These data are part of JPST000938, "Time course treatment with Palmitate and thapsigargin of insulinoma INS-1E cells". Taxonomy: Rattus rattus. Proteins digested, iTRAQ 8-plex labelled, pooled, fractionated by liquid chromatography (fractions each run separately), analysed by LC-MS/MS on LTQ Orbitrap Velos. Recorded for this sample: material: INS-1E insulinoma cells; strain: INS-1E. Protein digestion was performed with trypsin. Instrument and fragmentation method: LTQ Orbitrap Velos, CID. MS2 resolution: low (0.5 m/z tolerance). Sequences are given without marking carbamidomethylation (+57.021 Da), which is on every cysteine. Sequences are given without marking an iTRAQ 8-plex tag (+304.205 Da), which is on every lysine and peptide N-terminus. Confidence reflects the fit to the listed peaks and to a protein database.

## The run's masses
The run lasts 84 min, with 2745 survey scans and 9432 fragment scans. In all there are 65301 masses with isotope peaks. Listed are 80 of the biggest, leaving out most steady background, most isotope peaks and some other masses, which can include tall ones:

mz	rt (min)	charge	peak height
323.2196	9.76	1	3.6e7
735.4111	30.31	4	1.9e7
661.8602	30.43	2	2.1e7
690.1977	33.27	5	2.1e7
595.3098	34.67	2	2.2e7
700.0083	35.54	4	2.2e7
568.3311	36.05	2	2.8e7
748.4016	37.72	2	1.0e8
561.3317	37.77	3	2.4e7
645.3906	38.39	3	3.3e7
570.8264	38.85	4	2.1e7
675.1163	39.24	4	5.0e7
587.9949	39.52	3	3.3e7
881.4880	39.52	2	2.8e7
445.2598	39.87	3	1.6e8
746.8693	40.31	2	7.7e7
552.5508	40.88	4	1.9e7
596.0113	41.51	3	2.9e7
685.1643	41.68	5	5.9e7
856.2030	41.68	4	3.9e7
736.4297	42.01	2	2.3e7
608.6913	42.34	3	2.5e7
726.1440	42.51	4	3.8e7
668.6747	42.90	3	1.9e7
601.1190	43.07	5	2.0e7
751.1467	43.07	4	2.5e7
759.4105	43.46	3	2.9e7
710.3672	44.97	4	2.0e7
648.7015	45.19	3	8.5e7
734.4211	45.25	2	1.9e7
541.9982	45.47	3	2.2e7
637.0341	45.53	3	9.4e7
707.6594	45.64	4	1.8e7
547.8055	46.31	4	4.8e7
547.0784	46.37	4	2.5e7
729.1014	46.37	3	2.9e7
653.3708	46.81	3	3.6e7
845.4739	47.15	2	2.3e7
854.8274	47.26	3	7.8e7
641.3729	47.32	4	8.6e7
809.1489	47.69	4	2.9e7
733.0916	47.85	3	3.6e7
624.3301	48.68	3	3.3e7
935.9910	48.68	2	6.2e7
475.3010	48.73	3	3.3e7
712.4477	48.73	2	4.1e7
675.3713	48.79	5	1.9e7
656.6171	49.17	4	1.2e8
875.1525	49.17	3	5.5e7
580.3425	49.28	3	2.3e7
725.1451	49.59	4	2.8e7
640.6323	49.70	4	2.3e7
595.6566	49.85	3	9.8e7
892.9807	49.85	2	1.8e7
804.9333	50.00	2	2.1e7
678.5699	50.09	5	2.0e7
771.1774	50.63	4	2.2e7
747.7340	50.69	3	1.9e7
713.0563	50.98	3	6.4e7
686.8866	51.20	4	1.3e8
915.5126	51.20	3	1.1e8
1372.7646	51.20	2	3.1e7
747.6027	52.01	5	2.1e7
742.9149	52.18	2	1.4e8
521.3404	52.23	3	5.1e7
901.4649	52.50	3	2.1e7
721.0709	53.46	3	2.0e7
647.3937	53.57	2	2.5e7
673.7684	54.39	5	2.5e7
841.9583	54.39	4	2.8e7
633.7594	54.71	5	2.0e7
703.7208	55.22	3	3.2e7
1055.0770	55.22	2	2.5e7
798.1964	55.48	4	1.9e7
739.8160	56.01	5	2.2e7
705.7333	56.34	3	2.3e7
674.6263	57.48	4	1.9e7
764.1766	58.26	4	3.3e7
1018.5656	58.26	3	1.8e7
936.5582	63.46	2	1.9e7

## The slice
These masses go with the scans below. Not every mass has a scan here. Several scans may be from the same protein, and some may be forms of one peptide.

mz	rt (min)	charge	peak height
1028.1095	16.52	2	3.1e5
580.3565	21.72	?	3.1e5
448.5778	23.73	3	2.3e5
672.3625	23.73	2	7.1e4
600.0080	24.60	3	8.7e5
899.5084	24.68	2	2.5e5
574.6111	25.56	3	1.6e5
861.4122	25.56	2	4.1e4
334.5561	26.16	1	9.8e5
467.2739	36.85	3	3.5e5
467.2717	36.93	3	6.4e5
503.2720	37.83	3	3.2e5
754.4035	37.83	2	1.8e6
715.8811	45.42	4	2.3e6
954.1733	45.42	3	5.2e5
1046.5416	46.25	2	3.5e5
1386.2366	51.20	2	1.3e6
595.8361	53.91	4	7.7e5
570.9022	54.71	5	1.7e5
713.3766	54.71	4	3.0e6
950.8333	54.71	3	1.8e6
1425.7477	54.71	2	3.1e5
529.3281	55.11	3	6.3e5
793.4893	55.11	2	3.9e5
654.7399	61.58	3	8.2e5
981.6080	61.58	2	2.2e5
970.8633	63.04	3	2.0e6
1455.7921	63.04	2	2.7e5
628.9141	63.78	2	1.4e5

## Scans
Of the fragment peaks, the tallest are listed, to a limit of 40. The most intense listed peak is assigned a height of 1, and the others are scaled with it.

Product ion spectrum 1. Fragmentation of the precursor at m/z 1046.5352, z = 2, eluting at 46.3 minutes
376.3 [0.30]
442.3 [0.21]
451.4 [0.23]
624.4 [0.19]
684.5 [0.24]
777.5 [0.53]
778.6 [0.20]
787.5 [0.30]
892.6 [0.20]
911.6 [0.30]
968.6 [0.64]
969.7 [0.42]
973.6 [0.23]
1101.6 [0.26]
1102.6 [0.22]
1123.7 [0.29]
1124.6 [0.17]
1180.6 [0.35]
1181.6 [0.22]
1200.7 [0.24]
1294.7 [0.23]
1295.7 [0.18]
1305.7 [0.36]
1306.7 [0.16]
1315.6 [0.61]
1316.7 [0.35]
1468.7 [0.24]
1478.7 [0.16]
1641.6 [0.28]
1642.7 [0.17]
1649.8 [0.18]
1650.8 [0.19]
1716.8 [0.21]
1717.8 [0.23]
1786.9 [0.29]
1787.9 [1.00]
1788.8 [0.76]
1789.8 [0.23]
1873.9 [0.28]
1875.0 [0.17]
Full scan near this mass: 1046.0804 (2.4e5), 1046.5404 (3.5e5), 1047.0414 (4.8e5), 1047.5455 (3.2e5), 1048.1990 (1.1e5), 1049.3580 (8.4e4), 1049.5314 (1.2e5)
Sequence: ATFYGEQVDYYK (90%)
Peak assignments:
* 376.3 = b1
* 451.4 = y1
* 624.4 = b3
* 777.5 = y3
* 778.6 = y3 13C
* 787.5 = b4
* 892.6 = y4
* 973.6 = b6
* 1101.6 = b7
* 1200.7 = b8
* 1305.7 = y8
* 1306.7 = y8 13C
* 1315.6 = b9
* 1316.7 = b9 13C
* 1468.7 = y9
* 1478.7 = b10
* 1716.8 = y11
* 1717.8 = y11 13C

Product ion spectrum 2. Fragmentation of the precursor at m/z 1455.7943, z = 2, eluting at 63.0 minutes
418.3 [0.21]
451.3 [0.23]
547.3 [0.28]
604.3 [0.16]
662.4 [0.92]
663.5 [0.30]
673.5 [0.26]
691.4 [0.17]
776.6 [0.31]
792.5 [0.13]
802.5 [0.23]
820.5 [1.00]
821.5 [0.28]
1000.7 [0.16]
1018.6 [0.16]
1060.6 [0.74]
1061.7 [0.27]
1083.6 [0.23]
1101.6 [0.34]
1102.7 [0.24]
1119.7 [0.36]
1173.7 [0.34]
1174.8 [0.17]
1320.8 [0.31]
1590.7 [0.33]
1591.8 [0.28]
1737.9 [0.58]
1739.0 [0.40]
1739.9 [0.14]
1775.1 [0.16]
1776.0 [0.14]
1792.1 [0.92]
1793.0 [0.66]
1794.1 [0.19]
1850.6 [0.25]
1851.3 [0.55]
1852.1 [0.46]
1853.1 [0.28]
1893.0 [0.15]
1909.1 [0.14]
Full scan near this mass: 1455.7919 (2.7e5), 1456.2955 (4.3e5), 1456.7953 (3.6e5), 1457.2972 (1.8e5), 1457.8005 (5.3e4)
Sequence: IEGSEPTTPFNLFIGNLNPNK (99%)
Peak assignments:
* 418.3 = b1
* 451.3 = y1
* 547.3 = b2
* 604.3 = b3
* 662.4 = y3
* 663.5 = y3 13C
* 673.5 = b4-H2O
* 691.4 = b4
* 776.6 = y4
* 792.5 = a5
* 802.5 = b5-H2O
* 820.5 = b5
* 821.5 = b5 13C
* 1000.7 = b7-H2O
* 1018.6 = b7
* 1060.6 = y7
* 1061.7 = y7 13C
* 1101.6 = b8-H2O
* 1102.7 = b8-H2O 13C
* 1119.7 = b8
* 1173.7 = y8
* 1174.8 = y8 13C
* 1320.8 = y9
* 1590.7 = b12
* 1591.8 = b12 13C
* 1737.9 = b13
* 1739.0 = b13 13C
* 1775.1 = y13-NH3
* 1776.0 = y13-NH3 13C
* 1792.1 = y13
* 1793.0 = y13 13C
* 1893.0 = y14

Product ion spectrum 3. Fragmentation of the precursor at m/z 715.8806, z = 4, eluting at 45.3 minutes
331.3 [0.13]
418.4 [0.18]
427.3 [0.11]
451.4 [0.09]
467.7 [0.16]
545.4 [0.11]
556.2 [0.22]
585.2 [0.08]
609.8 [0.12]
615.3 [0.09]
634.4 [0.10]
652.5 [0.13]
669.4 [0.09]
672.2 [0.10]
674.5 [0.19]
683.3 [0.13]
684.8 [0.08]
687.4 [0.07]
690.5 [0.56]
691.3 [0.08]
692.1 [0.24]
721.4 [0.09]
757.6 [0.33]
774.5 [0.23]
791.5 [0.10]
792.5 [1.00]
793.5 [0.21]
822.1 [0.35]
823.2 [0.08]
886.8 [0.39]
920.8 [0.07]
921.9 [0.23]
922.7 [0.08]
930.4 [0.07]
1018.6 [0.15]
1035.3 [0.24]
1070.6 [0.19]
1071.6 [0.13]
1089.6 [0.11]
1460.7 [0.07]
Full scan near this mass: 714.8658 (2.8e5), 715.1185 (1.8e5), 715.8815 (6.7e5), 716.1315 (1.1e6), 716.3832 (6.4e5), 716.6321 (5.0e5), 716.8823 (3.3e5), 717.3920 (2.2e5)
Sequence: ISESAPEAEELPPIAHGAPITDRR (90%)
Peak assignments:
* 331.3 = y2
* 418.4 = b1
* 467.7 = y13³⁺
* 545.4 = b8²⁺
* 615.3 = y17³⁺
* 634.4 = b3
* 652.5 = y12²⁺
* 674.5 = b10²⁺
* 690.5 = y19³⁺
* 692.1 = y13-H2O²⁺
* 721.4 = b4
* 757.6 = y14²⁺ or y6
* 774.5 = b5-H2O
* 792.5 = b5
* 793.5 = b5 13C
* 822.1 = y15²⁺
* 886.8 = y16²⁺
* 921.9 = y17²⁺
* 1018.6 = b7
* 1035.3 = y19²⁺
* 1070.6 = y20²⁺
* 1089.6 = b8
* 1460.7 = b11

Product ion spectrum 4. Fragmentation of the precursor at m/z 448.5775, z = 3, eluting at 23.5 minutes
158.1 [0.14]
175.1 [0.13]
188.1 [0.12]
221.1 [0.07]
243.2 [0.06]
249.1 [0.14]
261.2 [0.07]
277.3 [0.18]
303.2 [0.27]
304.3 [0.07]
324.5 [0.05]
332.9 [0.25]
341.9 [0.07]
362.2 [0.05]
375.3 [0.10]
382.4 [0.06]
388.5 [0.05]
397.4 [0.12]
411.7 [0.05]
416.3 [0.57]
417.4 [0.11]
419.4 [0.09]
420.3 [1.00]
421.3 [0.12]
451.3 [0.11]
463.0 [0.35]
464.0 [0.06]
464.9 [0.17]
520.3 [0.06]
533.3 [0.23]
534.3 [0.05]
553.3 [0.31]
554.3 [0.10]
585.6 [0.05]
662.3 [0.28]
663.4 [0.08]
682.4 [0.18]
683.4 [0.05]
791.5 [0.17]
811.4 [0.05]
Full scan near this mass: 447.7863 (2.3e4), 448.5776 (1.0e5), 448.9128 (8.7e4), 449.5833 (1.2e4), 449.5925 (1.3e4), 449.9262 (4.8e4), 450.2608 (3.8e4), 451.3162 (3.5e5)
Sequence: DIEEHLQR (99%)
Peak assignments:
* 158.1 = y1-NH3
* 175.1 = y1
* 277.3 = y4²⁺
* 303.2 = y2
* 332.9 = y5-H2O²⁺
* 341.9 = y5²⁺
* 397.4 = y6-H2O²⁺
* 416.3 = y3
* 417.4 = y3 13C
* 420.3 = b1
* 421.3 = b1 13C
* 463.0 = y7²⁺
* 464.9 = b5²⁺
* 533.3 = b2
* 534.3 = b2 13C
* 553.3 = y4
* 554.3 = y4 13C
* 585.6 = b7²⁺
* 662.3 = b3
* 663.4 = b3 13C
* 682.4 = y5
* 683.4 = y5 13C
* 791.5 = b4
* 811.4 = y6

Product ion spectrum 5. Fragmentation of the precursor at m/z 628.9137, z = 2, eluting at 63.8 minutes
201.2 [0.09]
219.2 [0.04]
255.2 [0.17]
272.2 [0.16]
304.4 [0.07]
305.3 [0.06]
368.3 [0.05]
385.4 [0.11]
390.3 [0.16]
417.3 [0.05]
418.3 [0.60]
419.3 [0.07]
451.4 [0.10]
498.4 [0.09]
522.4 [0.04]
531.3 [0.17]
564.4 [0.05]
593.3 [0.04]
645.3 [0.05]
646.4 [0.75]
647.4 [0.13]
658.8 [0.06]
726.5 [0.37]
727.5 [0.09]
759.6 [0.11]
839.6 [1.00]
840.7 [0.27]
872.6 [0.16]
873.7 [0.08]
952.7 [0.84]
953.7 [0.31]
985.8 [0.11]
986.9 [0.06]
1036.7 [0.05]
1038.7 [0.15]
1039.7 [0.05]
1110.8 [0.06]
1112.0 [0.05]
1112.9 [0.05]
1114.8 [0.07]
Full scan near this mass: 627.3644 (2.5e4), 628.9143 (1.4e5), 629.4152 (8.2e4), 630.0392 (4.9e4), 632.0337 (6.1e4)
Sequence: IIDLIIPR (99%)
Peak assignments:
* 255.2 = y2-NH3
* 272.2 = y2
* 368.3 = y3-NH3
* 385.4 = y3
* 390.3 = a1
* 418.3 = b1
* 419.3 = b1 13C
* 498.4 = y4
* 531.3 = b2
* 646.4 = b3
* 647.4 = b3 13C
* 726.5 = y6
* 727.5 = y6 13C
* 759.6 = b4
* 839.6 = y7
* 840.7 = y7 13C
* 872.6 = b5
* 873.7 = b5 13C
* 985.8 = b6
* 986.9 = b6 13C

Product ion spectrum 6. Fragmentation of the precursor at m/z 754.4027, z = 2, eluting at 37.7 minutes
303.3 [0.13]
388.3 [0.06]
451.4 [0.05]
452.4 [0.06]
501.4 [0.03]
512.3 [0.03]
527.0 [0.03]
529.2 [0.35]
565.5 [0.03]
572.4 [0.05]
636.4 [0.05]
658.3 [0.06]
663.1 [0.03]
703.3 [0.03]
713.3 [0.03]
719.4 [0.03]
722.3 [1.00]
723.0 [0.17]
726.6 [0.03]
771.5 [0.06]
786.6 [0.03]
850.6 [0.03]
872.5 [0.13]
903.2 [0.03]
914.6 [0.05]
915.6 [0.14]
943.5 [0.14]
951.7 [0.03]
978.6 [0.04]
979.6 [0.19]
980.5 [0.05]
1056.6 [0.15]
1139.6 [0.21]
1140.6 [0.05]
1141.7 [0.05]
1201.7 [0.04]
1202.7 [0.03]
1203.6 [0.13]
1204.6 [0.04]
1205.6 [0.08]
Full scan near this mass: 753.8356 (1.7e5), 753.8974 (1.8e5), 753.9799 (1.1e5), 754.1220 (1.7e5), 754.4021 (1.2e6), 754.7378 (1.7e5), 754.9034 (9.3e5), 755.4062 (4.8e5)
Sequence: M[Oxidation]LATLEPEQR (99%)
Peak assignments:
* 303.3 = y2
* 452.4 = b1
* 512.3 = y4-NH3
* 529.2 = y4
* 565.5 = b2
* 636.4 = b3
* 658.3 = y5
* 719.4 = b4-H2O
* 771.5 = y6
* 850.6 = b5
* 872.5 = y7
* 943.5 = y8
* 951.7 = a6
* 979.6 = b6
* 980.5 = b6 13C
* 1056.6 = y9
* 1205.6 = b8

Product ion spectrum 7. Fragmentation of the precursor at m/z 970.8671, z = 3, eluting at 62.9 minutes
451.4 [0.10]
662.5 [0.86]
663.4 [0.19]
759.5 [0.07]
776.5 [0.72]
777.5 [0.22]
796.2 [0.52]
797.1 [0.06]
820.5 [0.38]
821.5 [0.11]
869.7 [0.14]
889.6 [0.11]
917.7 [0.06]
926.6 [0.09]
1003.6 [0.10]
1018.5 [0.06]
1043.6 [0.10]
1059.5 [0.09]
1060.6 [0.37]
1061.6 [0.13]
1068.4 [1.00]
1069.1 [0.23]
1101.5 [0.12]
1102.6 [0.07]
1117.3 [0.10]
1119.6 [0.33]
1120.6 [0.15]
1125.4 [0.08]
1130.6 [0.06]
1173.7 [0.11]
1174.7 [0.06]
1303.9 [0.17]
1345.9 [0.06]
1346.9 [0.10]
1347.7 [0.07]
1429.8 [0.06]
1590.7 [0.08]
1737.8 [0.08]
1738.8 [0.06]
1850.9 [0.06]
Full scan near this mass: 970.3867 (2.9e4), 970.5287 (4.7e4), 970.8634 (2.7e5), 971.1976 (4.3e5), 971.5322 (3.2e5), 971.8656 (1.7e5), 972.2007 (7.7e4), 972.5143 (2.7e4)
Same neutral mass as scan 2, at another charge and at about the same time. The peaks in common include that scan's b8, b12, b13, y1, y3, y4, y7 and y8.
Sequence: IEGSEPTTPFNLFIGNLNPNK (99%)
Peak assignments:
* 451.4 = y1
* 662.5 = y3
* 759.5 = y4-NH3
* 776.5 = y4
* 777.5 = y4 13C
* 796.2 = b12²⁺
* 820.5 = b5
* 821.5 = b5 13C
* 869.7 = b13²⁺
* 889.6 = y5
* 1003.6 = y6
* 1018.5 = b7
* 1043.6 = y7-NH3
* 1059.5 = b17-H2O²⁺ or b17-NH3²⁺
* 1060.6 = y7
* 1061.6 = y7 13C
* 1068.4 = b17²⁺
* 1101.5 = b8-H2O or y17-H2O²⁺
* 1119.6 = b8
* 1120.6 = b8 13C
* 1125.4 = b18²⁺
* 1173.7 = y8
* 1174.7 = y8 13C
* 1345.9 = b10-H2O
* 1590.7 = b12
* 1737.8 = b13
* 1738.8 = b13 13C
* 1850.9 = b14

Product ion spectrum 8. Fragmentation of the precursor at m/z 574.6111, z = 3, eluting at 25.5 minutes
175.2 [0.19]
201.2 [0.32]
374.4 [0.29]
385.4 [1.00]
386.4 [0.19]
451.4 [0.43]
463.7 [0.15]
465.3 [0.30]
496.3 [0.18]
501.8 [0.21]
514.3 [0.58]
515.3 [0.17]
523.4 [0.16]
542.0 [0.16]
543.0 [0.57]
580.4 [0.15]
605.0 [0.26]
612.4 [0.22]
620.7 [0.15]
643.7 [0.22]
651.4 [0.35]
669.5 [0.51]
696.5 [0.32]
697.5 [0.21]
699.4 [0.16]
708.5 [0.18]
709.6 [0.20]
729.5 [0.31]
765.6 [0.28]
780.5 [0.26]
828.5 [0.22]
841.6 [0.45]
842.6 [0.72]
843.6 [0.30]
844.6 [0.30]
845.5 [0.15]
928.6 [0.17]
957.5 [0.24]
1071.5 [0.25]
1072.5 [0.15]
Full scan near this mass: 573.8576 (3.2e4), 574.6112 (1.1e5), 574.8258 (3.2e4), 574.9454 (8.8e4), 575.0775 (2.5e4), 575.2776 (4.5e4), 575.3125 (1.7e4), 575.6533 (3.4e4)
Sequence: CFSEENHEPLR (99%)
Peak assignments:
* 175.2 = y1
* 374.4 = y6-H2O²⁺
* 385.4 = y3
* 386.4 = y3 13C
* 465.3 = b1
* 496.3 = y4-H2O
* 514.3 = y4
* 515.3 = y4 13C
* 605.0 = b7²⁺
* 612.4 = b2
* 651.4 = y5
* 669.5 = b8²⁺
* 699.4 = b3
* 765.6 = y6 or b10-H2O²⁺
* 828.5 = b4
* 957.5 = b5
* 1071.5 = b6
* 1072.5 = b6 13C

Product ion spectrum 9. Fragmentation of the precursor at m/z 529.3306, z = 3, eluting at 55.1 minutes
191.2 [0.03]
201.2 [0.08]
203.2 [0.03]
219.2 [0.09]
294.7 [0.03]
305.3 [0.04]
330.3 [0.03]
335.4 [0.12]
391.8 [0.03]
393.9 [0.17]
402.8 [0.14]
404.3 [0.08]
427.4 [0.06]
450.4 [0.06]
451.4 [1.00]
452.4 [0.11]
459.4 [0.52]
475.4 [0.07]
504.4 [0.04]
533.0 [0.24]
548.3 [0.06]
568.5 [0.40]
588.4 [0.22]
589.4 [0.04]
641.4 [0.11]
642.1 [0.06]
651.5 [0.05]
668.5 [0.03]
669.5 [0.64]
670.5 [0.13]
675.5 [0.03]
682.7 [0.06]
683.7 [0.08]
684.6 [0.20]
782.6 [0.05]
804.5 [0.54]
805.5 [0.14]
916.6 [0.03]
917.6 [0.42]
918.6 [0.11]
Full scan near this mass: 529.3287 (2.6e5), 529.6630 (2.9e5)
Sequence: VAISELFAK (99%)
Peak assignments:
* 335.4 = y3²⁺
* 391.8 = y4²⁺
* 393.9 = b5-H2O²⁺
* 402.8 = b5²⁺
* 404.3 = b1
* 450.4 = b6-H2O²⁺
* 451.4 = y1
* 452.4 = y1 13C
* 459.4 = b6²⁺
* 475.4 = b2
* 504.4 = y2-H2O
* 533.0 = b7²⁺
* 568.5 = b8²⁺
* 588.4 = b3
* 589.4 = b3 13C
* 651.5 = y3-H2O
* 669.5 = y3
* 670.5 = y3 13C
* 675.5 = b4
* 782.6 = y4
* 804.5 = b5
* 805.5 = b5 13C
* 917.6 = b6
* 918.6 = b6 13C

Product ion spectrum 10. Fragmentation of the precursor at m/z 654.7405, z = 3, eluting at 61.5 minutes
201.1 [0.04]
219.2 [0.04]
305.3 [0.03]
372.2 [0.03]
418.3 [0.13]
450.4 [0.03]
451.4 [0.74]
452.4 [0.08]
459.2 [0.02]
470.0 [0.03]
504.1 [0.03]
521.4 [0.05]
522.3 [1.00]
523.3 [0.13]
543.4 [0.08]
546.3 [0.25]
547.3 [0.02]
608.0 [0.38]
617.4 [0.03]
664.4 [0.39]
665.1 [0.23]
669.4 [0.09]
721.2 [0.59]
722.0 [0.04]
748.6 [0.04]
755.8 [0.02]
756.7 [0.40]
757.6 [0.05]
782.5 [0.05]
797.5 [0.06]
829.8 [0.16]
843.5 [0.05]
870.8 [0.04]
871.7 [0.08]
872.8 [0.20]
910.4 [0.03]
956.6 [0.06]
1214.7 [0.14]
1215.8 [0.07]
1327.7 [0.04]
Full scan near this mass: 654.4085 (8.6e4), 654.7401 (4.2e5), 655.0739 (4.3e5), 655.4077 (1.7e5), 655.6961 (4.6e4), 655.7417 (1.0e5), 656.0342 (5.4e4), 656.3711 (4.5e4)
Sequence: IQPLSLEELLAK (99%)
Peak assignments:
* 418.3 = b1
* 451.4 = y1
* 452.4 = y1 13C
* 470.0 = b6-H2O²⁺
* 522.3 = y2
* 523.3 = y2 13C
* 543.4 = b7²⁺
* 546.3 = b2
* 547.3 = b2 13C
* 608.0 = b8²⁺
* 617.4 = y3-H2O
* 664.4 = b9²⁺
* 721.2 = b10²⁺
* 748.6 = y4
* 756.7 = b11²⁺
* 843.5 = b5
* 956.6 = b6
* 1214.7 = b8
* 1215.8 = b8 13C
* 1327.7 = b9

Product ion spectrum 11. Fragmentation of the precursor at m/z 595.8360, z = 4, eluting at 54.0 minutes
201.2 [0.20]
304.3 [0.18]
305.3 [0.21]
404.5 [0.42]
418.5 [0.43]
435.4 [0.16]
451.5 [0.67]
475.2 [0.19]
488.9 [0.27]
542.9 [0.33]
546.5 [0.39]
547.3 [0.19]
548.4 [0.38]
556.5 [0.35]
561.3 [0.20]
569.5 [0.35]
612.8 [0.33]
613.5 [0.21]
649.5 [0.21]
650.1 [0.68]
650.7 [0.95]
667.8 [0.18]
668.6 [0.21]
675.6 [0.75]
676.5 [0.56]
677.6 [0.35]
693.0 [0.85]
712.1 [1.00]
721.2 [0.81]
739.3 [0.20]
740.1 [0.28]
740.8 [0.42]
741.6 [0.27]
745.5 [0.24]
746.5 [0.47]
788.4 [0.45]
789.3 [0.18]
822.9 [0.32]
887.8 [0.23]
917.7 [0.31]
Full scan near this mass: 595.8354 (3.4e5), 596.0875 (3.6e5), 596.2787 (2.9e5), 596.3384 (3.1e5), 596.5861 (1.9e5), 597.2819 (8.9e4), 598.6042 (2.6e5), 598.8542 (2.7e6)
Sequence: LQEIEELEREAERK (99%)
Peak assignments:
* 304.3 = y2²⁺
* 404.5 = y4²⁺
* 418.5 = b1
* 451.5 = y1
* 488.9 = y9³⁺
* 546.5 = b2
* 547.3 = b2 13C
* 569.5 = y11³⁺
* 612.8 = y12³⁺
* 667.8 = y8²⁺
* 675.6 = b3
* 887.8 = b12²⁺
* 917.7 = b5

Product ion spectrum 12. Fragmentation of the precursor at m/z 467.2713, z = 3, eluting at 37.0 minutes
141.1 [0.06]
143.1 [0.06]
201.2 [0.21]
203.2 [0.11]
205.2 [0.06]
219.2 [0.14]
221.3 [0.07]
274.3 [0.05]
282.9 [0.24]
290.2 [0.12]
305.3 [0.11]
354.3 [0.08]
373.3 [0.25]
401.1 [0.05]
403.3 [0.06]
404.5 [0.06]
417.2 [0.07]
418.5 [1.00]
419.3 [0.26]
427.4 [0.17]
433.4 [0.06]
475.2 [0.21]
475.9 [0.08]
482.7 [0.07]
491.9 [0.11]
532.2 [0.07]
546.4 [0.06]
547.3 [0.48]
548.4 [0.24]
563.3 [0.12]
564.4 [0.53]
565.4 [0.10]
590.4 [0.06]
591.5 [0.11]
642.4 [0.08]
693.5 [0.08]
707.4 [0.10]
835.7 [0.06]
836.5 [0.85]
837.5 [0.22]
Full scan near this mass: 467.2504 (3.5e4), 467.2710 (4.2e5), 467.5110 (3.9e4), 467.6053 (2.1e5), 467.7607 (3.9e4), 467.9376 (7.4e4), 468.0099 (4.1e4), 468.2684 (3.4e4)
Sequence: EMAAELK (40%) or EMAAEIK (40%)
Mass alone cannot separate the I and L versions.
Peak assignments (first sequence):
* 282.9 = y2²⁺
* 354.3 = b4²⁺
* 418.5 = y5²⁺
* 546.4 = y2-H2O
* 547.3 = b2-H2O
* 564.4 = y2
* 693.5 = y3
* 707.4 = b4
* 835.7 = y5
* 836.5 = b5
* 837.5 = b5 13C

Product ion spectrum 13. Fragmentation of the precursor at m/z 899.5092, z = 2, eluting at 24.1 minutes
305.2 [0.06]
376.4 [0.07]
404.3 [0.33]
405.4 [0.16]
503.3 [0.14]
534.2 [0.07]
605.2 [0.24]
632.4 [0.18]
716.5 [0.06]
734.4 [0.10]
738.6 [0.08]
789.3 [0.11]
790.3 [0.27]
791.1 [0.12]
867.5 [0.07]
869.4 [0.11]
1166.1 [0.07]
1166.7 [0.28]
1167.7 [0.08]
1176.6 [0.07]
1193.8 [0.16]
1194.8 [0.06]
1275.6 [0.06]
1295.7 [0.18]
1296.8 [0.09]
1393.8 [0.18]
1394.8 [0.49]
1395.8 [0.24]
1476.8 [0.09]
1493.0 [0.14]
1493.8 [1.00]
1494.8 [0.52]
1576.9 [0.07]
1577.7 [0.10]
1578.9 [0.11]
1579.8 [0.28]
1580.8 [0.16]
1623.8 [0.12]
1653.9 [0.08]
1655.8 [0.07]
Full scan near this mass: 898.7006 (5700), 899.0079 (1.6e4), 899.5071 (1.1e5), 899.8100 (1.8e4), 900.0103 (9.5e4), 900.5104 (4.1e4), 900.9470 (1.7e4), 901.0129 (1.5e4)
Sequence: VVEKEAETER (99%)
Peak assignments:
* 376.4 = a1
* 404.3 = b1
* 503.3 = b2
* 534.2 = y4
* 605.2 = y5
* 632.4 = b3
* 716.5 = y6-H2O
* 734.4 = y6
* 1166.7 = y7
* 1167.7 = y7 13C
* 1193.8 = b5
* 1194.8 = b5 13C
* 1295.7 = y8
* 1296.8 = y8 13C
* 1393.8 = b7
* 1394.8 = y9
* 1395.8 = y9 13C
* 1476.8 = b8-H2O
* 1623.8 = b9

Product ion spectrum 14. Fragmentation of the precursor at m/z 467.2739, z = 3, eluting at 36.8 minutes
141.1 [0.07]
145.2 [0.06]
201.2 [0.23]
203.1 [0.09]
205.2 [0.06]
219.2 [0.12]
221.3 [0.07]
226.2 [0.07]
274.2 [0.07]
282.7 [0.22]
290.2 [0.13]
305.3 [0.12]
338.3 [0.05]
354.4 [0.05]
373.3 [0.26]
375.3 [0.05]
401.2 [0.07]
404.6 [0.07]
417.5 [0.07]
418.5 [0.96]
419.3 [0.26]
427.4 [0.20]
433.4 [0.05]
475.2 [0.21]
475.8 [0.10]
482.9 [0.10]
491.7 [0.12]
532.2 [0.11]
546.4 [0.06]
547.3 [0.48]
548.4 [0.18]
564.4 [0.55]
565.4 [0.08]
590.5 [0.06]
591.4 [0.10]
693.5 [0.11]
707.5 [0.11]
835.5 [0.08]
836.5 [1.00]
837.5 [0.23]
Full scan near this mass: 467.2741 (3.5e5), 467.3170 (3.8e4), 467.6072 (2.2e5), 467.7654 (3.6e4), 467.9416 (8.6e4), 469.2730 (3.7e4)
Sequence: EMAAELK (45%) or EMAAEIK (45%) or SSNNEIK (5%)
Peak assignments (first sequence):
* 226.2 = y1²⁺
* 282.7 = y2²⁺
* 354.4 = b4²⁺
* 418.5 = y5²⁺
* 433.4 = y1-H2O
* 546.4 = y2-H2O
* 547.3 = b2-H2O
* 548.4 = b2-H2O 13C
* 564.4 = y2
* 565.4 = b2
* 693.5 = y3
* 707.5 = b4
* 835.5 = y5
* 836.5 = b5
* 837.5 = b5 13C

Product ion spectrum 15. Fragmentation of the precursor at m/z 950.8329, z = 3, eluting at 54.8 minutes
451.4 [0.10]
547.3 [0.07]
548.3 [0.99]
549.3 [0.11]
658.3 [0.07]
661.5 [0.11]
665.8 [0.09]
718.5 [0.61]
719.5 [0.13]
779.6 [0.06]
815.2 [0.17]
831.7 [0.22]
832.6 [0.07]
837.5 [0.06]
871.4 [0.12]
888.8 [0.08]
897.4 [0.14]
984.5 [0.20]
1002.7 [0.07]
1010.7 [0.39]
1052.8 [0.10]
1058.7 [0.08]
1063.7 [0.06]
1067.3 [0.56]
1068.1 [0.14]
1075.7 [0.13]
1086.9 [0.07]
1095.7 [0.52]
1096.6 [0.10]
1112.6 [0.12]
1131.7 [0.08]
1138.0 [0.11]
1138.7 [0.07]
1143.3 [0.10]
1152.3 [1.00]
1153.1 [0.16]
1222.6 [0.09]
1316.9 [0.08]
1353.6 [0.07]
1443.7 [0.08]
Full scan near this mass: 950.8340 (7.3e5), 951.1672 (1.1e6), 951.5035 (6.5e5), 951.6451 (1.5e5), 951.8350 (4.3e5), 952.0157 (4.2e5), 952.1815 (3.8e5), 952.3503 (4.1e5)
Sequence: HTDNVIQW[Dioxidation]LNAM[Oxidation]DEIGLPK (90%)
Peak assignments:
* 451.4 = y1
* 548.3 = y2
* 549.3 = y2 13C
* 658.3 = b3
* 661.5 = y3
* 665.8 = b8²⁺
* 718.5 = y4
* 719.5 = y4 13C
* 779.6 = b10²⁺
* 815.2 = b11²⁺
* 831.7 = y5
* 832.6 = y5 13C
* 871.4 = b5
* 888.8 = b12²⁺
* 984.5 = b6
* 1010.7 = b14²⁺
* 1067.3 = b15²⁺
* 1075.7 = y7
* 1095.7 = b16²⁺
* 1112.6 = b7
* 1143.3 = b17-H2O²⁺
* 1152.3 = b17²⁺
* 1222.6 = y8
* 1443.7 = b9

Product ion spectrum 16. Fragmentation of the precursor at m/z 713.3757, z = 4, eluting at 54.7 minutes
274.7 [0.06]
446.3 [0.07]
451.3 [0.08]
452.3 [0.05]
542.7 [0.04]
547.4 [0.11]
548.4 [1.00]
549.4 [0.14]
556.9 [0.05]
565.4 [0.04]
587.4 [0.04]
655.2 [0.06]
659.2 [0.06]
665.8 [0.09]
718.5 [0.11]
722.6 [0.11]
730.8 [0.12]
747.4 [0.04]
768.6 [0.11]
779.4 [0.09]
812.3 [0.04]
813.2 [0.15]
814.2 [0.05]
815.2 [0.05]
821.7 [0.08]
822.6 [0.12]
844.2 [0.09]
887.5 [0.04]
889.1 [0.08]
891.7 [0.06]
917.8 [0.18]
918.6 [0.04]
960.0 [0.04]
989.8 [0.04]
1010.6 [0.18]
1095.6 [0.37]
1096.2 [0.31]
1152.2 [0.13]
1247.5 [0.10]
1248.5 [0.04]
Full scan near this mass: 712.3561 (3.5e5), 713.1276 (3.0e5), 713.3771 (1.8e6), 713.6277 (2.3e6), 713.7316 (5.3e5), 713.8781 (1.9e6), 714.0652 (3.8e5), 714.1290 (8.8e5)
Sequence: not identified

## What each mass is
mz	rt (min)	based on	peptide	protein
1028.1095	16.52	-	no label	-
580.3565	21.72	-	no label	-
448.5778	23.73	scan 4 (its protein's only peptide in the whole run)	DIEEHLQR	Stub1 (rests on one peptide)
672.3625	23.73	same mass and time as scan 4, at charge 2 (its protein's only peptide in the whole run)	DIEEHLQR	Stub1 (rests on one peptide)
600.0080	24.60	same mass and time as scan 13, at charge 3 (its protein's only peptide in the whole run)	VVEKEAETER	Erlin2 (rests on one peptide)
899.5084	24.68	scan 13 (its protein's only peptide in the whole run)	VVEKEAETER	Erlin2 (rests on one peptide)
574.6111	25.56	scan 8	CFSEENHEPLR	Vps35
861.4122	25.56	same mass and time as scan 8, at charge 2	CFSEENHEPLR	Vps35
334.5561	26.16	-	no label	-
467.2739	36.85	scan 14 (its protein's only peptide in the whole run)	EMAAELK (I or L uncertain)	Ptgs2 (rests on one peptide)
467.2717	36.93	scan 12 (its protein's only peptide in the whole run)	EMAAELK (only a guess)	Ptgs2, if the peptide is right (rests on one peptide)
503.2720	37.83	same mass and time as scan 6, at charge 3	M[Oxidation]LATLEPEQR	Aldh18a1
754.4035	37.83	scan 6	M[Oxidation]LATLEPEQR	Aldh18a1
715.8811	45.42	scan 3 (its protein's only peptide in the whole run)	ISESAPEAEELPPIAHGAPITDRR	Impact (rests on one peptide)
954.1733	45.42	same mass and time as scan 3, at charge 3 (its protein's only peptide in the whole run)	ISESAPEAEELPPIAHGAPITDRR	Impact (rests on one peptide)
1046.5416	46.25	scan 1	ATFYGEQVDYYK	Iqgap1
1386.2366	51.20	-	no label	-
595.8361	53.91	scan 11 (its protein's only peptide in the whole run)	LQEIEELEREAERK	Srpk2 (rests on one peptide)
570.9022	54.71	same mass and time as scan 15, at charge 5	HTDNVIQW[Dioxidation]LNAM[Oxidation]DEIGLPK	Iqgap1
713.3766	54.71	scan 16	no label	-
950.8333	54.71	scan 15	HTDNVIQW[Dioxidation]LNAM[Oxidation]DEIGLPK	Iqgap1
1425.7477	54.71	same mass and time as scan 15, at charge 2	HTDNVIQW[Dioxidation]LNAM[Oxidation]DEIGLPK	Iqgap1
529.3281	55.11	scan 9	VAISELFAK	Ncl
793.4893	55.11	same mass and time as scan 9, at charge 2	VAISELFAK	Ncl
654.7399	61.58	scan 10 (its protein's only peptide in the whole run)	IQPLSLEELLAK	Ddx23 (rests on one peptide)
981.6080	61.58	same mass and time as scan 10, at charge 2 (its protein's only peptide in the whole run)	IQPLSLEELLAK	Ddx23 (rests on one peptide)
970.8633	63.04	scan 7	IEGSEPTTPFNLFIGNLNPNK	Ncl
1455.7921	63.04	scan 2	IEGSEPTTPFNLFIGNLNPNK	Ncl
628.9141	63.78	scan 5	IIDLIIPR	Aldh18a1

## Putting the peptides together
- Scans 1 and 15: 2 peptides of IQ motif containing GTPase activating protein 1 (Iqgap1, A0A8I6AJK7, Rattus norvegicus). These scans cover residues 231-249 and 1636-1647 of its 1776 residues.
- Scans 2, 7 and 9: 2 peptides of Nucleolin (Ncl, P13383, Rattus norvegicus). These scans cover residues 302-322 and 329-337 of its 713 residues.
- Scans 5 and 6: 2 peptides of Delta-1-pyrroline-5-carboxylate synthase (Aldh18a1, A0A8I6AAN3, Rattus norvegicus). These scans cover residues 376-385 and 551-558 of its 795 residues.